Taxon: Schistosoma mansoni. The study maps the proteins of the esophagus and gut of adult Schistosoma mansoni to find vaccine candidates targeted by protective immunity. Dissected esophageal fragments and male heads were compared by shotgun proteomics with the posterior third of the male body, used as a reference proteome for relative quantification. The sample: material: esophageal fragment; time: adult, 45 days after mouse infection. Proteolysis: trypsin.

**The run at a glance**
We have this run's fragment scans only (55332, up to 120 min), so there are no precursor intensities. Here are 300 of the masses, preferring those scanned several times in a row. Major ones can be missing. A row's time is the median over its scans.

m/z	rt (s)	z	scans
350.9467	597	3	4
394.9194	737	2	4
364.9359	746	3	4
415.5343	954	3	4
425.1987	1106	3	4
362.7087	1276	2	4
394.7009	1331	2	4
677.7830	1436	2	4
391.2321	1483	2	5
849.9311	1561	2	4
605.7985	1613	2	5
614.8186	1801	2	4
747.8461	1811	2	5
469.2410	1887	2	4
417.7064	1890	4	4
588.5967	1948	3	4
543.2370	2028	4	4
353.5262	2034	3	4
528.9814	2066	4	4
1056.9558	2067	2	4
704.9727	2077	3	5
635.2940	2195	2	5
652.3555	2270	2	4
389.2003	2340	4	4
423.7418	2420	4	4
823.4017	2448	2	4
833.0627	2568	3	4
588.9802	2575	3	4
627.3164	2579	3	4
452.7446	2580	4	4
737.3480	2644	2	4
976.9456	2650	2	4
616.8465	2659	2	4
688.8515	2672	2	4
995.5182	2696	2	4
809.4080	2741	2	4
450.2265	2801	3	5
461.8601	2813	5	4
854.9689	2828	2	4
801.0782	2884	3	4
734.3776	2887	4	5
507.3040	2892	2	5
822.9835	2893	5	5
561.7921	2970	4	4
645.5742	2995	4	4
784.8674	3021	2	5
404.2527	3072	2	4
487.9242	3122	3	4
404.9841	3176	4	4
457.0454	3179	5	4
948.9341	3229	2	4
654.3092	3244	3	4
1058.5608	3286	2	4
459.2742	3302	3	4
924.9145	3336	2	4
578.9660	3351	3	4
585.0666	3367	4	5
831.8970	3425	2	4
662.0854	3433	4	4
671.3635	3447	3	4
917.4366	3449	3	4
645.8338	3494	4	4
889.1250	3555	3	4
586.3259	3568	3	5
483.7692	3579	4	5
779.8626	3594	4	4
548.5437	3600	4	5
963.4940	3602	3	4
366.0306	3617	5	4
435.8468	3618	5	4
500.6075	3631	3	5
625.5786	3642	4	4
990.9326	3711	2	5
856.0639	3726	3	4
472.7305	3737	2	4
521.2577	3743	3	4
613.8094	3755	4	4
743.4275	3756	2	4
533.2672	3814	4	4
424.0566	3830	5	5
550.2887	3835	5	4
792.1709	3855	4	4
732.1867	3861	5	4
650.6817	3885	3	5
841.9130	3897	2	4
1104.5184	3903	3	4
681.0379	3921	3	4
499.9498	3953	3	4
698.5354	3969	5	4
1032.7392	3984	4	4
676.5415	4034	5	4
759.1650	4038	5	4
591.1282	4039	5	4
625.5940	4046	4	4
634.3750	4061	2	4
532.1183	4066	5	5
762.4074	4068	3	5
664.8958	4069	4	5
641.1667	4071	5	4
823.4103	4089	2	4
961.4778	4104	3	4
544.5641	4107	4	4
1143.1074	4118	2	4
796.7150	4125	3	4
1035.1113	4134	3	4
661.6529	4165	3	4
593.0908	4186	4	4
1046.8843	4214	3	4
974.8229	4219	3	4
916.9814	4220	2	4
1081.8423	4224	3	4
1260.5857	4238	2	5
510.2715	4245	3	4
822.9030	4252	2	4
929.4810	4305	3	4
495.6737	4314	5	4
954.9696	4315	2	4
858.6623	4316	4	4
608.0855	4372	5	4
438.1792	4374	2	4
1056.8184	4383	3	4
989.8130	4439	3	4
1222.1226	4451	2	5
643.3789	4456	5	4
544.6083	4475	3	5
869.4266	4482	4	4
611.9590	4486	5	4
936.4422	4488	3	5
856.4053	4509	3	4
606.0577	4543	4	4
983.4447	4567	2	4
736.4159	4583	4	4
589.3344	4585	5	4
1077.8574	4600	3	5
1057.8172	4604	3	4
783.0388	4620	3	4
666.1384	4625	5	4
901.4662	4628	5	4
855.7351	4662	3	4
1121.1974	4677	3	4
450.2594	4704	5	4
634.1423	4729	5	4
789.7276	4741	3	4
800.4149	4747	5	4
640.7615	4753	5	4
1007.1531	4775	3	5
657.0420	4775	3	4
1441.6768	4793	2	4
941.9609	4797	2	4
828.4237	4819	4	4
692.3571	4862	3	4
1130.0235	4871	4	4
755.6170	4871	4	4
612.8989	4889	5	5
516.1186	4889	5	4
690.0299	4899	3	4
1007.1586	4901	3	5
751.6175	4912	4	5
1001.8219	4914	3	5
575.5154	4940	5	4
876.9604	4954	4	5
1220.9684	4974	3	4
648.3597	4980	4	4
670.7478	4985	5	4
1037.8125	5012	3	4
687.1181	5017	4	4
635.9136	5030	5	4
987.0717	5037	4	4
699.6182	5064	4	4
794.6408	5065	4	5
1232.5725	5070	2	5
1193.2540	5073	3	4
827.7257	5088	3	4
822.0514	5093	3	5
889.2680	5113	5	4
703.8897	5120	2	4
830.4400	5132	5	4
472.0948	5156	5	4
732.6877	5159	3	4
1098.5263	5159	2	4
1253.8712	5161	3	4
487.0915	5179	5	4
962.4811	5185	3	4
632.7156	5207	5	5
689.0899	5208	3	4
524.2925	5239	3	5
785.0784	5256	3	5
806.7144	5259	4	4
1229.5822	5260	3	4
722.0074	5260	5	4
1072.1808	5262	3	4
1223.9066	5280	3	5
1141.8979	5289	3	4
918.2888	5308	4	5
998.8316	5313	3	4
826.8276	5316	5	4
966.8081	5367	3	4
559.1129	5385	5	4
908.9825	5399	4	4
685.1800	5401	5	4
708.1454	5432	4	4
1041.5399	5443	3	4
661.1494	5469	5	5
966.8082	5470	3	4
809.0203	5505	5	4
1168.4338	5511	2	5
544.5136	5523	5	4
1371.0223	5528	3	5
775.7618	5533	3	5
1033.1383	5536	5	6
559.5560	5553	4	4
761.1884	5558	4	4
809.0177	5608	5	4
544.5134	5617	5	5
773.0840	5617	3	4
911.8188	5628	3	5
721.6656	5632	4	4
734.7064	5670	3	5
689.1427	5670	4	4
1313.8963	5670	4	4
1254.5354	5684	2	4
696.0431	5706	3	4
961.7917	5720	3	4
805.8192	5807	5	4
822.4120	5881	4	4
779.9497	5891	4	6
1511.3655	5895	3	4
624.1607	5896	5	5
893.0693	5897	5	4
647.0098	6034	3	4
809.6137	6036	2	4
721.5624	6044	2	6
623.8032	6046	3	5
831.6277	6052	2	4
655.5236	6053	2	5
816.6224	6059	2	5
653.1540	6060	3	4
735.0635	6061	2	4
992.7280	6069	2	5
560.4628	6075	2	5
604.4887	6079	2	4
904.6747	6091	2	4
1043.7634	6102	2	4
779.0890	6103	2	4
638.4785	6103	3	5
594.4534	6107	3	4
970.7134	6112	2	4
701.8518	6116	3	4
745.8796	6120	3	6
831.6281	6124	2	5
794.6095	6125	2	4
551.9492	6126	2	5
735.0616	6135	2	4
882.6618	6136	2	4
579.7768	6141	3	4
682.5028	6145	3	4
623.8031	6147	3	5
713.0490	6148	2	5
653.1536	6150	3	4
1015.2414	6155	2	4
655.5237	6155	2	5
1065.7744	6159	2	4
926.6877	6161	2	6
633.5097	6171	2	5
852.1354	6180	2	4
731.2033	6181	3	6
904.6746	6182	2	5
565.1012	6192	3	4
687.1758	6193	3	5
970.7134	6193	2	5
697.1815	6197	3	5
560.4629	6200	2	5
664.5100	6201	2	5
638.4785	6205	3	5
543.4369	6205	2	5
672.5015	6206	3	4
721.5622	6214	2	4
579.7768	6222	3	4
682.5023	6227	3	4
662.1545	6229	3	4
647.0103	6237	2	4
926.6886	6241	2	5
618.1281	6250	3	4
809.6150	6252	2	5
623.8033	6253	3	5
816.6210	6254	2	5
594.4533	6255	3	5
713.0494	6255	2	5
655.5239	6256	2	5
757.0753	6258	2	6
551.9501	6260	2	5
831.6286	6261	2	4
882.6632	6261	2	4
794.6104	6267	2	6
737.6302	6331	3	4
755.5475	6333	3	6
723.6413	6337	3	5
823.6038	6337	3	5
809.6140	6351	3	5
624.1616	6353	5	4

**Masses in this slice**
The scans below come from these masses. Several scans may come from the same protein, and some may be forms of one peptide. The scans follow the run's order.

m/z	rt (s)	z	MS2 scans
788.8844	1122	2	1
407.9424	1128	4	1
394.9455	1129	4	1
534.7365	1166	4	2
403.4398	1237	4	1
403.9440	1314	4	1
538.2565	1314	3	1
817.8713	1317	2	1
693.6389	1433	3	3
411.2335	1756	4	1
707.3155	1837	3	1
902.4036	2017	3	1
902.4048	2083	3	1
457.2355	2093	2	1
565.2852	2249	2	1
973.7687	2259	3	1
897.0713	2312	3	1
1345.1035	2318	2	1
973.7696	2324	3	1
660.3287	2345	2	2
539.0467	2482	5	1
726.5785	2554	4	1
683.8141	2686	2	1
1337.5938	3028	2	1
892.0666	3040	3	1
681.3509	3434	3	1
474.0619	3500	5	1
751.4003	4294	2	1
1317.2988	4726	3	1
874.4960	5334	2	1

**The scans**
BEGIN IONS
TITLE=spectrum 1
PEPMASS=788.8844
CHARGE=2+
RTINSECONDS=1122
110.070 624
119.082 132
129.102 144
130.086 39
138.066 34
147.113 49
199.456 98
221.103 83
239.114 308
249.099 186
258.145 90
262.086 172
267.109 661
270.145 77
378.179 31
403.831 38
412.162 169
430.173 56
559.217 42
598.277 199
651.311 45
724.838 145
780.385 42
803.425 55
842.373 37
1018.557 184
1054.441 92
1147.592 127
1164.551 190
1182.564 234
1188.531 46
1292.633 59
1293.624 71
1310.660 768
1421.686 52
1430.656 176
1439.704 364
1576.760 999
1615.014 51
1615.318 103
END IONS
Sequence: HEYESKREELEK (confidence 0.99)
Matched peaks: {"110.07": "imm(H)", "129.10": "y1-H2O+", "130.09": "y1-NH3+", "147.11": "y1+", "239.11": "a2+", "249.10": "b2-H2O+", "258.15": "y2-H2O+", "267.11": "b2+", "412.16": "b3-H2O+", "430.17": "b3+", "559.22": "b4+", "651.31": "b10++", "803.43": "y6+", "1018.56": "y8+", "1147.59": "y9+", "1188.53": "b9+", "1293.62": "y10-NH3+", "1310.66": "y10+", "1421.69": "y11-H2O+", "1430.66": "b11+", "1439.70": "y11+", "1576.76": "parent+"}

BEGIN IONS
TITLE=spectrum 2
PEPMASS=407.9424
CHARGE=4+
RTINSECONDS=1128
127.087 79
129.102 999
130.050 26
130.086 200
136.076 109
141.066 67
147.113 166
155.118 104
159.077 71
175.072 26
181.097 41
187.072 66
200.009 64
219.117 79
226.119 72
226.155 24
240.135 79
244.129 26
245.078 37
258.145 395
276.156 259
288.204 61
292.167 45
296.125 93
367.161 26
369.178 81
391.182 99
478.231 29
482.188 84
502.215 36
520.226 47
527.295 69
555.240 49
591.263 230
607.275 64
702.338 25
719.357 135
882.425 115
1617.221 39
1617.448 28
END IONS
Sequence: M(ox)VADADKYKAEDEK (confidence 0.99)
Matched peaks: {"129.10": "y1-H2O+", "130.09": "y1-NH3+", "136.08": "imm(Y)", "147.11": "y1+", "159.08": "internal AD-CO", "187.07": "internal AD", "219.12": "a2+", "244.13": "internal DK", "245.08": "internal ED", "258.15": "y2-H2O+", "276.16": "y2+", "292.17": "internal KY", "369.18": "b4-CH4SO+", "391.18": "y3+", "478.23": "internal ADKY", "502.22": "y4-H2O+", "520.23": "y4+", "555.24": "b6-CH4SO+", "591.26": "y5+", "719.36": "y6+", "882.43": "y7+"}

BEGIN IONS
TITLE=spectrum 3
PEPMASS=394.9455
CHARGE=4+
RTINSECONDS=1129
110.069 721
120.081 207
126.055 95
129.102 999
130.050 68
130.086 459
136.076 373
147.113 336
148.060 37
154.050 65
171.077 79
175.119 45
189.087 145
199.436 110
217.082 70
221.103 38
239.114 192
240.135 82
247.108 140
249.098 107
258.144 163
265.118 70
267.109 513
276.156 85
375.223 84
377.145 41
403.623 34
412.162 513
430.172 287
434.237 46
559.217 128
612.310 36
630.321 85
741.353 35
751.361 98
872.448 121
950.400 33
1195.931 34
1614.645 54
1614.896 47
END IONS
Same neutral mass as scan 1, in a different charge state and at about the same time. Recurring here: scan 1's b2+, b3+, b4+ and y1+.
Sequence: HEYESKREELEK (confidence 0.90)
Matched peaks: {"110.07": "imm(H)", "129.10": "y1-H2O+", "130.09": "y1-NH3+", "136.08": "imm(Y)", "147.11": "y1+", "189.09": "internal ES-CO", "217.08": "internal ES", "239.11": "a2+", "249.10": "b2-H2O+", "258.14": "y2-H2O+", "267.11": "b2+", "276.16": "y2+", "412.16": "b3-H2O+", "430.17": "b3+", "559.22": "b4+"}

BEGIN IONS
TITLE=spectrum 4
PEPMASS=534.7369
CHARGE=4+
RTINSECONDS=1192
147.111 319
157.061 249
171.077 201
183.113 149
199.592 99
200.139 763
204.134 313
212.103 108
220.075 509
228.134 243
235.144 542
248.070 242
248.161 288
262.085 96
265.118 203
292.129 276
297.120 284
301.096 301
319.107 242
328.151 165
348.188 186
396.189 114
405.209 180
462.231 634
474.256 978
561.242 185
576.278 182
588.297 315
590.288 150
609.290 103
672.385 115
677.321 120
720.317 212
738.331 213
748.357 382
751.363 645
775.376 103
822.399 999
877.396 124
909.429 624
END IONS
Sequence: (cam)-VYQAGGMP(ox)GGMHEASGAGGGSGK (confidence 0.25); else (cam)-VYQAGGM(ox)PGGMHEASGAGGGSGK (confidence 0.05)
Matched peaks (top candidate): {"147.11": "y1+", "204.13": "y2+", "348.19": "y4+", "405.21": "y5+", "462.23": "y6+", "576.28": "b5+", "590.29": "y8+", "677.32": "y9+", "748.36": "y10+"}

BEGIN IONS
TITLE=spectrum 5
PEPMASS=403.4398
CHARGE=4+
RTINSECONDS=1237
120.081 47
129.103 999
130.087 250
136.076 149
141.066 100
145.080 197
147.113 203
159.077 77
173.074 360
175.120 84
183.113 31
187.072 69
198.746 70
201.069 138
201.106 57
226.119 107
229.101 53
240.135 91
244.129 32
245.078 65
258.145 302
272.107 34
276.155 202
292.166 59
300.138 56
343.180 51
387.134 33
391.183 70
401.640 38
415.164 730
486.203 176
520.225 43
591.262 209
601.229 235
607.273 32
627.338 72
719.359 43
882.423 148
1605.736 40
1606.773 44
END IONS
Sequence: M(ox)VAD(-h2o)ADKYKAEDEK (confidence 0.45); else M(ox)VADAD(-h2o)KYKAEDEK (confidence 0.10)
Matched peaks (top candidate): {"129.10": "y1-H2O+", "130.09": "y1-NH3+", "136.08": "imm(Y)", "147.11": "y1+", "159.08": "internal AD-CO", "183.11": "b2-CH4SO+", "187.07": "internal AD", "229.10": "b2-H2O+", "244.13": "internal DK", "245.08": "internal ED", "258.15": "y2-H2O+", "276.16": "y2+", "292.17": "internal KY", "300.14": "b3-H2O+", "391.18": "y3+", "415.16": "b4+", "486.20": "b5+", "520.23": "y4+", "591.26": "y5+", "601.23": "b6+", "719.36": "y6+", "882.42": "y7+"}

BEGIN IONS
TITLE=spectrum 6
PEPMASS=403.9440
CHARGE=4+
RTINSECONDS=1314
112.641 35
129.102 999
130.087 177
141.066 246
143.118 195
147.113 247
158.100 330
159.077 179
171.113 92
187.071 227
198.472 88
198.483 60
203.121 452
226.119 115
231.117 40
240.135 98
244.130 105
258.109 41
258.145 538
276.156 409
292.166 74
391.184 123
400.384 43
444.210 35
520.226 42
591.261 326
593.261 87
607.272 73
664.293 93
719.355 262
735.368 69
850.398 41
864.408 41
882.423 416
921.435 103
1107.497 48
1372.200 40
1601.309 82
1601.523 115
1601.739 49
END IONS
Relative to scan 2, this peptide measures about 15.99 Da lighter. Shared peaks include that scan's y1+, y2+, y3+, y4+, y5+, y6+ and y7+.
Sequence: MVADADKYKAEDEK (confidence 0.99)
Matched peaks: {"129.10": "y1-H2O+", "130.09": "y1-NH3+", "143.12": "internal VA-CO", "147.11": "y1+", "159.08": "internal AD-CO", "171.11": "internal VA", "187.07": "internal AD", "203.12": "a2+", "231.12": "b2+", "244.13": "internal DK", "258.11": "internal ADA", "258.15": "y2-H2O+", "276.16": "y2+", "292.17": "internal KY", "391.18": "y3+", "444.21": "internal KAED", "520.23": "y4+", "591.26": "y5+", "719.36": "y6+", "864.41": "y7-H2O+", "882.42": "y7+"}

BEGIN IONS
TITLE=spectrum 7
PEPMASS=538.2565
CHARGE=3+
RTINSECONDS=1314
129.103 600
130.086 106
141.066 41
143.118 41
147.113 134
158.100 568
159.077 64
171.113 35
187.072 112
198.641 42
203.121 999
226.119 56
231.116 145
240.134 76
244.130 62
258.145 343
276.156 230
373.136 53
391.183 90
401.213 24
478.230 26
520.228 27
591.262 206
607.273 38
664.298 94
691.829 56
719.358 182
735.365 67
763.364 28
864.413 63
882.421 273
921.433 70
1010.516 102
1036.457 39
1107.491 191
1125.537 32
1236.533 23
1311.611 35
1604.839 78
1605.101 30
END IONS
The same neutral mass as scan 6, in a different charge state and at about the same time. The peaks in common include that scan's b2+, y1+, y2+, y3+, y4+, y5+, y6+ and y7+.
Sequence: MVADADKYKAEDEK (confidence 0.99)
Matched peaks: {"129.10": "y1-H2O+", "130.09": "y1-NH3+", "143.12": "internal VA-CO", "147.11": "y1+", "159.08": "internal AD-CO", "171.11": "internal VA", "187.07": "internal AD", "203.12": "a2+", "231.12": "b2+", "244.13": "internal DK", "258.15": "y2-H2O+", "276.16": "y2+", "373.14": "internal ADAD", "391.18": "y3+", "478.23": "internal ADKY", "520.23": "y4+", "591.26": "y5+", "691.83": "y12++", "719.36": "y6+", "864.41": "y7-H2O+", "882.42": "y7+", "1010.52": "y8+", "1125.54": "y9+", "1311.61": "y11+"}

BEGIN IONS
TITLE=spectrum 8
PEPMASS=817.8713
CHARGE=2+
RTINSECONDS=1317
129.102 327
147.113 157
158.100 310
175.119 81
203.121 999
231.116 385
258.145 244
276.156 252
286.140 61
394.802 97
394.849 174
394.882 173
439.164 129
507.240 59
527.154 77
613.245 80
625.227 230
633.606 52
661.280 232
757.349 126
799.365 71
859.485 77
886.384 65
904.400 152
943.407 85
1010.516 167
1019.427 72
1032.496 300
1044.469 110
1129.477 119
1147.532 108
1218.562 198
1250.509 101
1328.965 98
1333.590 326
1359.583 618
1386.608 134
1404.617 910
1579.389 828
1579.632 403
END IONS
Compared with scan 7, this peptide measures about 21.98 Da heavier. Recurring here: scan 7's b2+, y1+ and y2+. Shifted by that mass: scan 7's y5+ to 613.25, y7+ to 904.40, y8+ to 1032.50, y9+ to 1147.53, y11+ to 1333.59.
Sequence: MVADADKYKAEDEK + a sodium ion in place of a proton (+21.982 Da) (site open) (confidence 0.90)
Matched peaks: {"129.10": "y1-H2O+", "147.11": "y1+", "203.12": "a2+", "231.12": "b2+", "258.15": "y2-H2O+", "276.16": "y2+", "286.14": "internal VAD", "613.25": "y5+", "886.38": "y7-H2O+", "904.40": "y7+", "1032.50": "y8+", "1147.53": "y9+", "1218.56": "y10+", "1333.59": "y11+", "1359.58": "b12+", "1386.61": "y12-H2O+", "1404.62": "y12+"}

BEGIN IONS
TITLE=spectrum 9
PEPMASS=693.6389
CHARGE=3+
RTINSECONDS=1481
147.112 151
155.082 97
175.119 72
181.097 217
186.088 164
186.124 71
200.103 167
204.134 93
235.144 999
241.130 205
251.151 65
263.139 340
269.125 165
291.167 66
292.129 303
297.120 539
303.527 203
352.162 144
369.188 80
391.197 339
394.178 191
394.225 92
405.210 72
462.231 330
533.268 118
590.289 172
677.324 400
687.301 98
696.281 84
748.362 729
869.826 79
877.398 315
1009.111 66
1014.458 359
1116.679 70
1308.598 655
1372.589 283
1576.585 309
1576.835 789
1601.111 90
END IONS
Sequence: VYQAGGMPGGM(ox)HEASGAGGGSGK (confidence 0.90); else VYQAGGM(ox)PGGMHEASGAGGGSGK (confidence 0.05)
Matched peaks (top candidate): {"147.11": "y1+", "155.08": "internal PG", "186.09": "internal AGG", "186.12": "y2-H2O+", "200.10": "internal QA", "204.13": "y2+", "235.14": "a2+", "263.14": "b2+", "291.17": "y3+", "292.13": "internal YQ", "391.20": "b3+", "405.21": "y5+", "462.23": "b4+", "533.27": "y7+", "590.29": "y8+", "677.32": "y9+", "748.36": "y10+", "877.40": "y11+", "1014.46": "y12+", "1308.60": "y16-CH4SO+", "1372.59": "y16+"}

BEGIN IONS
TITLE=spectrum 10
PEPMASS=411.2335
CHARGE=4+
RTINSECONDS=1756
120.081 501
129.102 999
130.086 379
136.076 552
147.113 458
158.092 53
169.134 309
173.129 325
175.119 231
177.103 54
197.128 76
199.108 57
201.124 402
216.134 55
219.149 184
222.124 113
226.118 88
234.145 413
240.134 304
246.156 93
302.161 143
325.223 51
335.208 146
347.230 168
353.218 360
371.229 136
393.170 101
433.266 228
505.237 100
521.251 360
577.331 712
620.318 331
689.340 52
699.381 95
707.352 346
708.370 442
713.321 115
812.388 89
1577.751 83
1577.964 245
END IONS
Sequence: EKIPESDRQVIISK (confidence 0.90)
Matched peaks: {"129.10": "y1-H2O+", "130.09": "y1-NH3+", "147.11": "y1+", "216.13": "y2-H2O+", "234.15": "y2+", "240.13": "b2-H2O+", "347.23": "y3+", "353.22": "b3-H2O+", "371.23": "b3+", "713.32": "internal PESDRQ"}

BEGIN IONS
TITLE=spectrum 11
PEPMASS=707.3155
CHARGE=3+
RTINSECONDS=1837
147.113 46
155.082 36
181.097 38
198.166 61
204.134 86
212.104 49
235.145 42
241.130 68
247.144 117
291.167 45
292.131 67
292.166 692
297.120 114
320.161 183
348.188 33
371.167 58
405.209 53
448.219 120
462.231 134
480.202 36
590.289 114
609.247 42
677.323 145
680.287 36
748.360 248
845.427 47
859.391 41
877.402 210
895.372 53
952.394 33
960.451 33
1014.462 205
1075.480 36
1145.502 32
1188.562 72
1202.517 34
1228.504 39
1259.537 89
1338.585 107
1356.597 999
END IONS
Against scan 9, this peptide measures about 41.03 Da heavier. Shared peaks include that scan's y2+, y3+, y5+, y8+, y9+, y10+, y11+ and y12+.
Sequence: (cam)-VYQAGGMPGGMHEASGAGGGSGK (confidence 0.70)
Matched peaks: {"147.11": "y1+", "155.08": "internal PG", "204.13": "y2+", "212.10": "internal PGG", "291.17": "y3+", "292.13": "internal YQ", "292.17": "a2+", "320.16": "b2+", "348.19": "y4+", "405.21": "y5+", "448.22": "b3+", "462.23": "y6+", "480.20": "internal PGGMH", "590.29": "y8+", "609.25": "internal PGGMHE", "677.32": "y9+", "748.36": "y10+", "859.39": "y11-H2O+", "877.40": "y11+", "1014.46": "y12+", "1145.50": "y13+", "1202.52": "y14+", "1259.54": "y15+", "1338.59": "y16-H2O+", "1356.60": "y16+"}

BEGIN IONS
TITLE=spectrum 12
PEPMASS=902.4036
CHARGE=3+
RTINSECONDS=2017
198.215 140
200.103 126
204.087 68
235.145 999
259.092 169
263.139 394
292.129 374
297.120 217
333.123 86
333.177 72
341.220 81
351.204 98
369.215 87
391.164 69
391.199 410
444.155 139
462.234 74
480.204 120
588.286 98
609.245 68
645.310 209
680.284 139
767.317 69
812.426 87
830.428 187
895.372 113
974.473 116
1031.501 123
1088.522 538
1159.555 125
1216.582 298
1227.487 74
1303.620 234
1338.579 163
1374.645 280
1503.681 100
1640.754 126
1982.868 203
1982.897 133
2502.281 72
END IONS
Sequence: VYQAGGM(ox)PGGMHEASGAGGGSGKGPTIEE (confidence 0.45); else VYQAGGMP(ox)GGMHEASGAGGGSGKGPTIEE (confidence 0.45); else VYQAGGMPGGM(ox)HEASGAGGGSGKGPTIEE (confidence 0.05)
Matched peaks (top candidate): {"200.10": "internal QA", "235.15": "a2+", "259.09": "y2-H2O+", "263.14": "b2+", "292.13": "internal YQ", "333.12": "internal AGGM(ox)", "369.22": "internal GPTI", "391.20": "b3+", "462.23": "b4+", "480.20": "internal PGGMH", "588.29": "y5+", "609.25": "internal PGGMHE", "645.31": "y6+", "812.43": "y8-H2O+", "830.43": "y8+", "974.47": "y10+", "1031.50": "y11+", "1088.52": "y12+", "1159.56": "y13+", "1216.58": "y14+", "1303.62": "y15+", "1374.65": "y16+", "1503.68": "y17+", "1640.75": "y18+", "1982.90": "y22+"}

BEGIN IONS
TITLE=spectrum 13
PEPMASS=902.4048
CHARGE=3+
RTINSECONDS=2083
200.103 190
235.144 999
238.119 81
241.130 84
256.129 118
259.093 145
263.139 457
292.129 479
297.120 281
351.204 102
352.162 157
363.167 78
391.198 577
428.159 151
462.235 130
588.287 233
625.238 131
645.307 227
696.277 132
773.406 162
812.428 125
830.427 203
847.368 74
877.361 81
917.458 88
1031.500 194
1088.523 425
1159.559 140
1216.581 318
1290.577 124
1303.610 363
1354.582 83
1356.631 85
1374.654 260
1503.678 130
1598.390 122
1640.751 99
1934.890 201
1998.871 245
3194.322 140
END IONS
Against scan 9, this peptide measures about 626.30 Da heavier. Recurring here: scan 9's b2+, b3+ and b4+. Shifted by that mass: scan 9's y1+ to 773.41 (y7+ here), y2+ to 830.43 (y8+ here), y3+ to 917.46 (y9+ here), y5+ to 1031.50 (y11+ here), y7+ to 1159.56 (y13+ here).
Sequence: VYQAGGMP(ox)GGMHEASGAGGGSGKGPTIEE (confidence 0.85); else VYQAGGMPGGM(ox)HEASGAGGGSGKGPTIEE (confidence 0.10)
Matched peaks (top candidate): {"200.10": "internal QA", "235.14": "a2+", "238.12": "internal GPT-H2O", "256.13": "internal GPT", "259.09": "y2-H2O+", "263.14": "b2+", "292.13": "internal YQ", "363.17": "internal YQA", "391.20": "b3+", "462.24": "b4+", "588.29": "y5+", "625.24": "internal P(ox)GGMHE", "645.31": "y6+", "773.41": "y7+", "830.43": "y8+", "917.46": "y9+", "1031.50": "y11+", "1088.52": "y12+", "1159.56": "y13+", "1216.58": "y14+", "1303.61": "y15+", "1356.63": "y16-H2O+", "1374.65": "y16+", "1503.68": "y17+", "1640.75": "y18+", "1998.87": "y22+"}

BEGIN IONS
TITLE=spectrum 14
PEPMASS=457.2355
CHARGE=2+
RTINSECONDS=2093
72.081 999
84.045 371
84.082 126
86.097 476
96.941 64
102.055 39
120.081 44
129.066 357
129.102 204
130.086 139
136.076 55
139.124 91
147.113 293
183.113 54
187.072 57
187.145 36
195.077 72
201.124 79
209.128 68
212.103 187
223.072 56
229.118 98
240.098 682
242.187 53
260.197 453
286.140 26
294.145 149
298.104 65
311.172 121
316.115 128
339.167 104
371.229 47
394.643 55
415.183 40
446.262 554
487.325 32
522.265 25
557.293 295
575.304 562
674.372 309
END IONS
Sequence: (pyro)-QQVEGELK (confidence 0.99)
Matched peaks: {"72.08": "imm(V)", "84.05": "a1+", "84.08": "imm(K-NH3)", "86.10": "imm(L/I)", "102.06": "imm(E)", "129.10": "y1-H2O+", "130.09": "y1-NH3+", "147.11": "y1+", "187.07": "internal EG", "201.12": "internal VE-CO", "212.10": "a2+", "223.07": "b2-NH3+", "229.12": "internal VE", "240.10": "b2+", "242.19": "y2-H2O+", "260.20": "y2+", "286.14": "internal VEG", "298.10": "internal EGE-H2O", "311.17": "a3+", "316.12": "internal EGE", "339.17": "b3+", "371.23": "y3-H2O+", "415.18": "internal VEGE", "446.26": "y4+", "557.29": "y5-H2O+", "575.30": "y5+", "674.37": "y6+"}

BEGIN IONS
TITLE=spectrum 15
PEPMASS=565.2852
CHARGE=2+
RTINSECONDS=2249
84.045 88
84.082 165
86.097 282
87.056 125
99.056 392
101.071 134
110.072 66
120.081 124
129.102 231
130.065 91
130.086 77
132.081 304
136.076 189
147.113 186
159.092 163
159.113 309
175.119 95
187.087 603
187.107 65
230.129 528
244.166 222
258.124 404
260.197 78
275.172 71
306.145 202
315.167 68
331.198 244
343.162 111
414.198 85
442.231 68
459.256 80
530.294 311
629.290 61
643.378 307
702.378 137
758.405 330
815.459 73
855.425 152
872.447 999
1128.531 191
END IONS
Sequence: AWNDLAQSPK (confidence 0.99)
Matched peaks: {"84.05": "imm(Q-NH3)", "84.08": "imm(K-NH3)", "86.10": "imm(L/I)", "87.06": "imm(N)", "101.07": "imm(Q)", "129.10": "y1-H2O+", "130.09": "y1-NH3+", "147.11": "y1+", "159.09": "imm(W)", "230.13": "a2+", "244.17": "y2+", "258.12": "b2+", "331.20": "y3+", "343.16": "internal NDL", "414.20": "internal NDLA", "442.23": "y4-NH3+", "459.26": "y4+", "530.29": "y5+", "643.38": "y6+", "758.41": "y7+", "855.43": "y8-NH3+", "872.45": "y8+"}
Probably co-isolated: SVQLANIEAGK (2+), giving b2+ 187.11, y3+ 275.17, b3+ 315.17, y7+ 702.38, y8+ 815.46

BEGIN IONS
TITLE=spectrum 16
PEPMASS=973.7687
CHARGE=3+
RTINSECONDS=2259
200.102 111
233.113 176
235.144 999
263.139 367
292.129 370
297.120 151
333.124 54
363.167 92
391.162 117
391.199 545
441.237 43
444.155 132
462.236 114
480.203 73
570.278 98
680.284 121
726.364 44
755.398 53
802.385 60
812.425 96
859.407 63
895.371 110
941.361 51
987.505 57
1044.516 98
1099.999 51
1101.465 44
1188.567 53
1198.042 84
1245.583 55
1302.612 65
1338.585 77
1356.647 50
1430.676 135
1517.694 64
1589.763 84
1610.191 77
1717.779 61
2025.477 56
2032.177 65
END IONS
Relative to scan 13, the neutral mass is about 214.09 Da heavier. The peaks in common include that scan's b2+, b3+ and b4+. Moved by the same mass: that scan's y5+ to 802.39 (y7+ here), y6+ to 859.41 (y8+ here), y7+ to 987.51 (y9+ here), y8+ to 1044.52 (y10+ here), y11+ to 1245.58 (y13+ here).
Sequence: VYQAGGM(ox)PGGMHEASGAGGGSGKGPTIEEVD (confidence 0.55); else VYQAGGMPGGM(ox)HEASGAGGGSGKGPTIEEVD (confidence 0.35)
Matched peaks (top candidate): {"200.10": "internal QA", "233.11": "y2+", "235.14": "a2+", "263.14": "b2+", "292.13": "internal YQ", "333.12": "internal AGGM(ox)", "363.17": "internal YQA", "391.20": "b3+", "441.24": "internal PTIE", "462.24": "b4+", "480.20": "internal PGGMH", "570.28": "internal PTIEE", "802.39": "y7+", "859.41": "y8+", "987.51": "y9+", "1044.52": "y10+", "1188.57": "y12+", "1245.58": "y13+", "1302.61": "y14+", "1338.59": "b14-CH4SO+", "1356.65": "y15-NH3+", "1430.68": "y16+", "1517.69": "y17+", "1717.78": "y19+"}

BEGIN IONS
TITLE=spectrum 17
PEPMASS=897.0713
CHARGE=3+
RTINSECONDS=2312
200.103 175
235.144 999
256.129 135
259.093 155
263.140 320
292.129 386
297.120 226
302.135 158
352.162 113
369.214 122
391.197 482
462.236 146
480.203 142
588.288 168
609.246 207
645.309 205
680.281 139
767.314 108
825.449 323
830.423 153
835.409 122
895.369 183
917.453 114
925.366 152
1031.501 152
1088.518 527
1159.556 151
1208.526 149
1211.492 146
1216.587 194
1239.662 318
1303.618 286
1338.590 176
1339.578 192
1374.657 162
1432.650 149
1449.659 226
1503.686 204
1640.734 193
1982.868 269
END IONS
Relative to scan 13, the neutral mass is about 16.00 Da lighter. Shared peaks include scan 13's y11+, y12+, y13+, y14+, y15+, y16+, y17+ and y18+. Shifted by that mass: scan 13's y22+ to 1982.87.
Sequence: VYQAGGMPGGMHEASGAGGGSGKGPTIEE (confidence 0.99)
Matched peaks: {"200.10": "internal QA", "235.14": "a2+", "256.13": "internal GPT", "259.09": "y2-H2O+", "263.14": "b2+", "292.13": "internal YQ", "369.21": "internal GPTI", "391.20": "b3+", "462.24": "b4+", "480.20": "internal PGGMH", "588.29": "y5+", "609.25": "internal PGGMHE", "645.31": "y6+", "830.42": "y8+", "917.45": "y9+", "1031.50": "y11+", "1088.52": "y12+", "1159.56": "y13+", "1216.59": "y14+", "1303.62": "y15+", "1374.66": "y16+", "1503.69": "y17+", "1640.73": "y18+", "1982.87": "y22+"}

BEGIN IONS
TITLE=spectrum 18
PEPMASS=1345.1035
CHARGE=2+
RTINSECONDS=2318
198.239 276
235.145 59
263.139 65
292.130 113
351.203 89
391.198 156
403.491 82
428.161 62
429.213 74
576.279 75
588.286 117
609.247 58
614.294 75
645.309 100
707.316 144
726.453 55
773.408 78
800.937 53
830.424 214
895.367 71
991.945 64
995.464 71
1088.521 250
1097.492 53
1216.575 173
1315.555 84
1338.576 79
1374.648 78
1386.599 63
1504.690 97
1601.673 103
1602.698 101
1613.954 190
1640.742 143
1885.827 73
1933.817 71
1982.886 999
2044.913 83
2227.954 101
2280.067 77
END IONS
The same neutral mass as scan 17, at another charge and at about the same time. The peaks in common include scan 17's y5+, y6+, y8+, y12+, y14+, y16+, y18+ and y22+.
Sequence: VYQAGGMPGGMHEASGAGGGSGKGPTIEE (confidence 0.99)
Matched peaks: {"235.15": "a2+", "263.14": "b2+", "292.13": "internal YQ", "391.20": "b3+", "576.28": "b6+", "588.29": "y5+", "609.25": "internal PGGMHE", "645.31": "y6+", "707.32": "b7+", "773.41": "y7+", "830.42": "y8+", "991.95": "y22++", "1088.52": "y12+", "1216.58": "y14+", "1315.56": "b13+", "1374.65": "y16+", "1386.60": "b14+", "1601.67": "b17+", "1640.74": "y18+", "1885.83": "y21+", "1982.89": "y22+", "2044.91": "b23+", "2227.95": "y25+"}

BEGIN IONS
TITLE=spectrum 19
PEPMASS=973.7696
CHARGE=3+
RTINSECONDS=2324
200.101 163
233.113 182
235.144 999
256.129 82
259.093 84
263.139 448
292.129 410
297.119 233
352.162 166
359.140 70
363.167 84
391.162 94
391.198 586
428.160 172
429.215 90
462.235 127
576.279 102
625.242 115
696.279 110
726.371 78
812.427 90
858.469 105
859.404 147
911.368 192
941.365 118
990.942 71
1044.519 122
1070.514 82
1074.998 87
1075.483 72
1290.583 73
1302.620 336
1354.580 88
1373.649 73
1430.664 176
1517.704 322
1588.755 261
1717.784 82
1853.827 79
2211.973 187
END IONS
Sequence: VYQAGGM(ox)PGGMHEASGAGGGSGKGPTIEEVD (confidence 0.45); else VYQAGGMPGGM(ox)HEASGAGGGSGKGPTIEEVD (confidence 0.45)
Matched peaks (top candidate): {"200.10": "internal QA", "233.11": "y2+", "235.14": "a2+", "256.13": "internal GPT", "259.09": "internal EE", "263.14": "b2+", "292.13": "internal YQ", "359.14": "internal GGM(ox)P", "363.17": "internal YQA", "391.20": "b3+", "462.24": "b4+", "576.28": "b6+", "859.40": "y8+", "1044.52": "y10+", "1302.62": "y14+", "1373.65": "y15+", "1430.66": "y16+", "1517.70": "y17+", "1588.76": "y18+", "1717.78": "y19+"}

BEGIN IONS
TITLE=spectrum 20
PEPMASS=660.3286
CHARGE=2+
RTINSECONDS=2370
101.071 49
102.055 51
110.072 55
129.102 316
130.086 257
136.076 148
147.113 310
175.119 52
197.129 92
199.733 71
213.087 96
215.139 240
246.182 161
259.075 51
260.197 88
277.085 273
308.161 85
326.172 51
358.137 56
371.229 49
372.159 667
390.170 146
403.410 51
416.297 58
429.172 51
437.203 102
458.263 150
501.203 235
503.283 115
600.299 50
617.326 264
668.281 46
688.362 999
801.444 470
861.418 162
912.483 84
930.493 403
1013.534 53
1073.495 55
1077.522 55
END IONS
Sequence: ELM(ox)ELANDQLK (confidence 0.99)
Matched peaks: {"101.07": "imm(Q)", "102.06": "a1+", "129.10": "y1-H2O+", "130.09": "y1-NH3+", "147.11": "y1+", "215.14": "a2+", "259.08": "internal M(ox)E-H2O", "260.20": "y2+", "277.09": "internal M(ox)E", "326.17": "b3-CH4SO+", "358.14": "internal NDQ", "371.23": "y3-NH3+", "372.16": "b3-H2O+", "390.17": "b3+", "429.17": "internal ANDQ", "501.20": "b4-H2O+", "503.28": "y4+", "600.30": "y5-NH3+", "617.33": "y5+", "688.36": "y6+", "801.44": "y7+", "912.48": "y8-H2O+", "930.49": "y8+", "1013.53": "y9-CH4SO+", "1077.52": "y9+"}

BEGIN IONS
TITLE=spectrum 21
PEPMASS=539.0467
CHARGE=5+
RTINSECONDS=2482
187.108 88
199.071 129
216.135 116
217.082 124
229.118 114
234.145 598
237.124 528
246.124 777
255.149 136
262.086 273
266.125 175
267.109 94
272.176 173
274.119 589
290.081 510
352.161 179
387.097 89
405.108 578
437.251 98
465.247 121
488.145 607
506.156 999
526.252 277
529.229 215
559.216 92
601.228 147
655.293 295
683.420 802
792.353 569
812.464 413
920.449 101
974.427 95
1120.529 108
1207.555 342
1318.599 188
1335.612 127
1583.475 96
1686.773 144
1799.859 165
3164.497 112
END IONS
Sequence: C(cam)EDTISWLDVHQSAEKHEYESK (confidence 0.99)
Matched peaks: {"199.07": "internal DT-H2O", "216.14": "y2-H2O+", "217.08": "internal DT", "229.12": "internal LD", "234.15": "y2+", "246.12": "internal SW-CO", "262.09": "a2+", "266.13": "internal HQ", "267.11": "internal HE", "274.12": "internal SW", "290.08": "b2+", "352.16": "internal DVH", "387.10": "b3-H2O+", "405.11": "b3+", "465.25": "internal LDVH", "488.15": "b4-H2O+", "506.16": "b4+", "526.25": "y4+", "559.22": "internal HEYE", "601.23": "b5-H2O+", "655.29": "y5+", "792.35": "y6+", "920.45": "y7+", "1120.53": "y9+", "1207.56": "y10+", "1318.60": "y11-NH3+", "1335.61": "y11+", "1686.77": "y14+", "1799.86": "y15+"}

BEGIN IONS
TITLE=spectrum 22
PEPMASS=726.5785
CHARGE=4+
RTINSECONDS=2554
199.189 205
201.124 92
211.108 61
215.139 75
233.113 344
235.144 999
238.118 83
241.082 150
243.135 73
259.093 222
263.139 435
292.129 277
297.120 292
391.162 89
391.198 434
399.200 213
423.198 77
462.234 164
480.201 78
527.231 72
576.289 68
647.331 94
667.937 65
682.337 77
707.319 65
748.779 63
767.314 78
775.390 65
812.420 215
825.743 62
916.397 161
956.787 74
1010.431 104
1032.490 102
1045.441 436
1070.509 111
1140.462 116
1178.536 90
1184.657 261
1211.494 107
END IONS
Against scan 18, the neutral mass is about 214.09 Da heavier. Shared peaks include scan 18's b2+, b3+ and b7+.
Sequence: VYQAGGMPGGMHEASGAGGGSGKGPTIEEVD (confidence 0.60)
Matched peaks: {"233.11": "y2+", "235.14": "a2+", "263.14": "b2+", "391.20": "b3+", "462.23": "b4+", "480.20": "internal PGGMH", "707.32": "b7+"}

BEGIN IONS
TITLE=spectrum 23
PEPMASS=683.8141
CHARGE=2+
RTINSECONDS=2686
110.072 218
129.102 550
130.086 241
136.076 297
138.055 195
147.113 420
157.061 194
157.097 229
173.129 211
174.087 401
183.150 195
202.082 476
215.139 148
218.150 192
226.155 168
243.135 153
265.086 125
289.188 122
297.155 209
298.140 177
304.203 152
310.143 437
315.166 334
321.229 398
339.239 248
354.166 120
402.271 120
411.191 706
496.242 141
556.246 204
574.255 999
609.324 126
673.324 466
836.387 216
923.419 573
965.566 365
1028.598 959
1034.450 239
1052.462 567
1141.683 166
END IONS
Sequence: NSLESYVYTM(diox)K (confidence 0.90)
Matched peaks: {"129.10": "y1-H2O+", "130.09": "y1-NH3+", "136.08": "imm(Y)", "147.11": "y1+", "174.09": "a2+", "202.08": "b2+", "215.14": "internal LE-CO", "243.14": "internal LE", "265.09": "internal TM(diox)", "297.16": "b3-H2O+", "298.14": "b3-NH3+", "310.14": "y2+", "315.17": "b3+", "411.19": "y3+", "556.25": "y4-H2O+", "574.26": "y4+", "673.32": "y5+", "836.39": "y6+", "923.42": "y7+", "1034.45": "y8-H2O+", "1052.46": "y8+"}

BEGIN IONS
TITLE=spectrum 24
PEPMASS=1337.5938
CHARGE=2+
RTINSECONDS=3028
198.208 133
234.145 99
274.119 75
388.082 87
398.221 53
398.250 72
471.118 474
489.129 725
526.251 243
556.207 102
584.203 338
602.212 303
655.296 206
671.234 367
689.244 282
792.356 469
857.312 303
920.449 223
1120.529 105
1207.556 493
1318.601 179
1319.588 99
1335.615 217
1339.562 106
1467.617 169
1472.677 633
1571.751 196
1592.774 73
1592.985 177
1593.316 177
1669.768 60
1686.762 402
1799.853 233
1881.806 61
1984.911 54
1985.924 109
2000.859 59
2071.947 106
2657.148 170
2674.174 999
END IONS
Relative to scan 21, this peptide measures about 17.02 Da lighter. Shared peaks include that scan's y5+, y6+, y7+, y9+, y10+, y11+, y14+ and y15+. Moved by the same mass: scan 21's b3+ to 388.08, b4+ to 489.13.
Sequence: C(pyrocam)EDTISWLDVHQSAEKHEYESK (confidence 0.70)
Matched peaks: {"234.15": "y2+", "274.12": "internal SW", "388.08": "b3+", "471.12": "b4-H2O+", "489.13": "b4+", "526.25": "y4+", "584.20": "b5-H2O+", "602.21": "b5+", "655.30": "y5+", "671.23": "b6-H2O+", "689.24": "b6+", "792.36": "y6+", "857.31": "b7-H2O+", "920.45": "y7+", "1120.53": "y9+", "1207.56": "y10+", "1318.60": "y11-NH3+", "1335.62": "y11+", "1339.56": "b11+", "1467.62": "b12+", "1472.68": "y12+", "1571.75": "y13+", "1686.76": "y14+", "1799.85": "y15+", "1985.92": "y16+", "2674.17": "parent+"}

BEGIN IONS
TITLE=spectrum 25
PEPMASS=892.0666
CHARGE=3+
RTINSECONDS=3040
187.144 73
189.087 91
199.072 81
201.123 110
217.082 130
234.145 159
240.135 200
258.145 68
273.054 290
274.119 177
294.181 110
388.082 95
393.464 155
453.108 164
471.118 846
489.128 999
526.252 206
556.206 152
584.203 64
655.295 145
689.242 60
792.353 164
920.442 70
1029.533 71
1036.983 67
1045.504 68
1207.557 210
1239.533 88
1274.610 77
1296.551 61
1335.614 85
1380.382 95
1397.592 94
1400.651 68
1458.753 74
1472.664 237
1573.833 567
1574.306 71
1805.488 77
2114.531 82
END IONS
Compared with scan 21, the neutral mass is about 17.02 Da lighter. Shared peaks include scan 21's y2+, y4+, y5+, y6+, y7+, y10+ and y11+. Moved by the same mass: scan 21's b2+ to 273.05, b3+ to 388.08, b4+ to 489.13.
Sequence: C(pyrocam)EDTISWLDVHQSAEKHEYESK (confidence 0.75)
Matched peaks: {"189.09": "internal DT-CO", "199.07": "internal DT-H2O", "201.12": "internal IS", "217.08": "internal DT", "234.15": "y2+", "240.14": "internal EK-H2O", "258.15": "internal EK", "273.05": "b2+", "274.12": "internal SW", "388.08": "b3+", "471.12": "b4-H2O+", "489.13": "b4+", "526.25": "y4+", "584.20": "b5-H2O+", "655.30": "y5+", "689.24": "b6+", "792.35": "y6+", "920.44": "y7+", "1036.98": "y17++", "1207.56": "y10+", "1335.61": "y11+", "1472.66": "y12+"}

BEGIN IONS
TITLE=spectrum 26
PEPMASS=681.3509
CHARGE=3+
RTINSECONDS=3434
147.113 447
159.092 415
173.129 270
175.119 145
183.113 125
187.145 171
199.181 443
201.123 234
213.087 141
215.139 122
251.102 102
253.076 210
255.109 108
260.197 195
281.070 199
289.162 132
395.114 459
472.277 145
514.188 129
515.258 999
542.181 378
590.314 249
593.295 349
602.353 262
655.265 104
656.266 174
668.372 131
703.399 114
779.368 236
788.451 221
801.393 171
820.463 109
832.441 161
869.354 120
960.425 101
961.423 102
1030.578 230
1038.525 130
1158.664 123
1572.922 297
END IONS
Sequence: VTDYFEEKELSVGLDAVK (confidence 0.90)
Matched peaks: {"147.11": "y1+", "173.13": "a2+", "183.11": "b2-H2O+", "201.12": "b2+", "602.35": "y6+", "788.45": "y8+", "1030.58": "y10+", "1158.66": "y11+"}

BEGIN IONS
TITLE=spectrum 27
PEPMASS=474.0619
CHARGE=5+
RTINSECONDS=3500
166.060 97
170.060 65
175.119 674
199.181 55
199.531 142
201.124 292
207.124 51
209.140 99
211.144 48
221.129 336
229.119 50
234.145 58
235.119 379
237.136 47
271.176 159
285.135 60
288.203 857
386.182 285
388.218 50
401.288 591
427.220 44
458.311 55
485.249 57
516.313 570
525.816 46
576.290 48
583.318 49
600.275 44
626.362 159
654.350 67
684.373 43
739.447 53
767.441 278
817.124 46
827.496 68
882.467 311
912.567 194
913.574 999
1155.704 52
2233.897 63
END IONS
Sequence: TFHVDKNELDAIRPTLDIIR (confidence 0.90)
Matched peaks: {"175.12": "y1+", "201.12": "internal LD-CO", "209.14": "internal HV-CO", "221.13": "a2+", "229.12": "internal LD", "237.14": "internal HV", "271.18": "y2-NH3+", "285.14": "internal FH", "288.20": "y2+", "386.18": "b3+", "401.29": "y3+", "427.22": "internal PTLD", "485.25": "b4+", "516.31": "y4+", "600.28": "b5+", "827.50": "y7+"}

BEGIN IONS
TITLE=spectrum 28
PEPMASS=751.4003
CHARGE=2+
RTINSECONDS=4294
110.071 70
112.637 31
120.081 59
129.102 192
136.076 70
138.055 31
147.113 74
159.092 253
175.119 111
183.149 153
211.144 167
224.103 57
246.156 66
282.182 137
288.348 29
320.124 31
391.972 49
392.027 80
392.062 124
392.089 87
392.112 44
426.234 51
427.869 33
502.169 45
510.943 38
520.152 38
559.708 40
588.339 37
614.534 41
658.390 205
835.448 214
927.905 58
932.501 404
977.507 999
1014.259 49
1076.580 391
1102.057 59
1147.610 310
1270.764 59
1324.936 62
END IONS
Sequence: GSPLAVGFDILGEAR (confidence 0.90)
Matched peaks: {"120.08": "imm(F)", "175.12": "y1+", "183.15": "internal PL-CO", "211.14": "internal PL", "224.10": "b3-H2O+", "246.16": "y2+", "282.18": "internal PLA", "320.12": "internal GFD", "426.23": "b5+", "658.39": "y6+", "977.51": "y9+", "1076.58": "y10+", "1147.61": "y11+"}

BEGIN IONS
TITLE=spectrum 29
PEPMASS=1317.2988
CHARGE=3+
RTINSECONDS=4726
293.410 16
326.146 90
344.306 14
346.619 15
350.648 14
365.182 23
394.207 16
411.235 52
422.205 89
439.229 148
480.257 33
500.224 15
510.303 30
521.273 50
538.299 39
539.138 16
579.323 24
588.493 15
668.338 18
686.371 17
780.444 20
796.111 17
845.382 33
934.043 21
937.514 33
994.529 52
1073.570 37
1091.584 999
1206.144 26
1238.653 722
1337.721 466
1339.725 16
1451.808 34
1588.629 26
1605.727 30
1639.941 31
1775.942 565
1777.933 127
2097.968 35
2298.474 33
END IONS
Sequence: GTAYINNGAC(cam)FYATNEDAQLPGGNIVFPGTGSIVSAFR (confidence 0.60)
Matched peaks: {"326.15": "internal PGGN", "439.23": "internal PGGNI", "480.26": "y4+", "538.30": "internal PGGNIV", "579.32": "y5+", "845.38": "b9-NH3+", "937.51": "y9+", "994.53": "y10+", "1073.57": "y11-H2O+", "1091.58": "y11+", "1238.65": "y12+", "1337.72": "y13+", "1775.94": "y18+"}

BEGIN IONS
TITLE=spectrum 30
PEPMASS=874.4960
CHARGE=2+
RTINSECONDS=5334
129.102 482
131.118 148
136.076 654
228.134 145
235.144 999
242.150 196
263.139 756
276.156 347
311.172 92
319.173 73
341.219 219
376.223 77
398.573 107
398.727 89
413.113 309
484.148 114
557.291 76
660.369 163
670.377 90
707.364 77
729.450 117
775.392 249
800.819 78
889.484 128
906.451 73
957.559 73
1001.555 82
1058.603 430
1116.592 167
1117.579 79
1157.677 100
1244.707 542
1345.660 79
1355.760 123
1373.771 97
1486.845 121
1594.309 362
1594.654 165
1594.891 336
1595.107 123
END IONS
Sequence: YVLQSVTDILNILKE (confidence 0.99)
Matched peaks: {"136.08": "imm(Y)", "228.13": "internal LN", "235.14": "a2+", "242.15": "internal LQ", "263.14": "b2+", "276.16": "y2+", "341.22": "internal VLQ", "376.22": "b3+", "729.45": "y6+", "906.45": "b8+", "957.56": "y8+", "1058.60": "y9+", "1157.68": "y10+", "1244.71": "y11+"}

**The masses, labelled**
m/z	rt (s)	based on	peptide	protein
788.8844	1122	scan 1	HEYESKREELEK	Heat shock 70 kDa protein homolog (P08418)
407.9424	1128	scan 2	M(ox)VADADKYKAEDEK	Heat shock 70 kDa protein homolog (P08418)
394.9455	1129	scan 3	HEYESKREELEK	Heat shock 70 kDa protein homolog (P08418)
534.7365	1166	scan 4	(cam)-VYQAGGMP(ox)GGMHEASGAGGGSGK (only a guess)	Heat shock 70 kDa protein homolog (P08418), if the peptide is right
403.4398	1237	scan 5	M(ox)VAD(-h2o)ADKYKAEDEK (only a guess)	Heat shock 70 kDa protein homolog (P08418), if the peptide is right
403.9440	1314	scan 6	MVADADKYKAEDEK	Heat shock 70 kDa protein homolog (P08418)
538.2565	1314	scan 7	MVADADKYKAEDEK	Heat shock 70 kDa protein homolog (P08418)
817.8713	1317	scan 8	MVADADKYKAEDEK with a sodium ion in place of a proton (+21.982 Da); the site is not settled	Heat shock 70 kDa protein homolog (P08418)
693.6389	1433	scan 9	VYQAGGMPGGM(ox)HEASGAGGGSGK (site uncertain)	Heat shock 70 kDa protein homolog (P08418)
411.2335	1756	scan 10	EKIPESDRQVIISK	Heat shock 70 kDa protein homolog (P08418)
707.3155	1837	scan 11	(cam)-VYQAGGMPGGMHEASGAGGGSGK (uncertain)	Heat shock 70 kDa protein homolog (P08418), if the peptide is right
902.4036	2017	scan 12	VYQAGGM(ox)PGGMHEASGAGGGSGKGPTIEE (site uncertain)	Heat shock 70 kDa protein homolog (P08418)
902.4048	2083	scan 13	VYQAGGMP(ox)GGMHEASGAGGGSGKGPTIEE (site uncertain)	Heat shock 70 kDa protein homolog (P08418)
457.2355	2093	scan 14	(pyro)-QQVEGELK	Heat shock 70 kDa protein homolog (P08418)
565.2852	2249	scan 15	AWNDLAQSPK	Prominin (Prom) protein, putative (A0A5K4EMM8)
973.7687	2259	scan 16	VYQAGGM(ox)PGGMHEASGAGGGSGKGPTIEEVD (site uncertain)	Heat shock 70 kDa protein homolog (P08418)
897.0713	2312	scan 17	VYQAGGMPGGMHEASGAGGGSGKGPTIEE	Heat shock 70 kDa protein homolog (P08418)
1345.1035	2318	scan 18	VYQAGGMPGGMHEASGAGGGSGKGPTIEE	Heat shock 70 kDa protein homolog (P08418)
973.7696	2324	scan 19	VYQAGGM(ox)PGGMHEASGAGGGSGKGPTIEEVD (site uncertain)	Heat shock 70 kDa protein homolog (P08418)
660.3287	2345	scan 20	ELM(ox)ELANDQLK	Prominin (Prom) protein, putative (A0A5K4EMM8)
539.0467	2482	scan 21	C(cam)EDTISWLDVHQSAEKHEYESK	Heat shock 70 kDa protein homolog (P08418)
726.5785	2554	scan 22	VYQAGGMPGGMHEASGAGGGSGKGPTIEEVD (uncertain)	Heat shock 70 kDa protein homolog (P08418), if the peptide is right
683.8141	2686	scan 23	NSLESYVYTM(diox)K	Heat shock 70 kDa protein homolog (P08418)
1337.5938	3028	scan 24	C(pyrocam)EDTISWLDVHQSAEKHEYESK (uncertain)	Heat shock 70 kDa protein homolog (P08418), if the peptide is right
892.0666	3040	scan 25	C(pyrocam)EDTISWLDVHQSAEKHEYESK (uncertain)	Heat shock 70 kDa protein homolog (P08418), if the peptide is right
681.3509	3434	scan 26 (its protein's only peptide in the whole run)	VTDYFEEKELSVGLDAVK	Huntingtin interacting protein-related (G4VQH5) (rests on one peptide)
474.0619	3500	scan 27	TFHVDKNELDAIRPTLDIIR	Prominin (Prom) protein, putative (A0A5K4EMM8)
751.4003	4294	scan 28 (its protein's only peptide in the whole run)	GSPLAVGFDILGEAR	Amidase domain-containing protein (A0A5K4FCC2) (rests on one peptide)
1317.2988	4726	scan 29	GTAYINNGAC(cam)FYATNEDAQLPGGNIVFPGTGSIVSAFR (uncertain)	Putative phosphoglycolate/pyridoxal phosphate phosphatase (A0A3Q0KDU9), if the peptide is right
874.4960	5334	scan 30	YVLQSVTDILNILKE	Putative phosphoglycolate/pyridoxal phosphate phosphatase (A0A3Q0KDU9)

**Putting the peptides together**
- Scans 1, 2, 3, 6, 7, 8, 9, 10, 12, 13, 14, 16, 17, 18, 19, 21 and 23: 9 peptides of Heat shock 70 kDa protein homolog (P08418). These scans cover residues 516-529, 538-598 and 607-637 of its 637 residues. Scans 4, 5, 11, 22, 24 and 25 may belong here too.
- Scans 15, 20 and 27: 3 peptides of Prominin (Prom) protein, putative (A0A5K4EMM8). These scans cover residues 305-315, 370-379 and 546-565 of its 891 residues.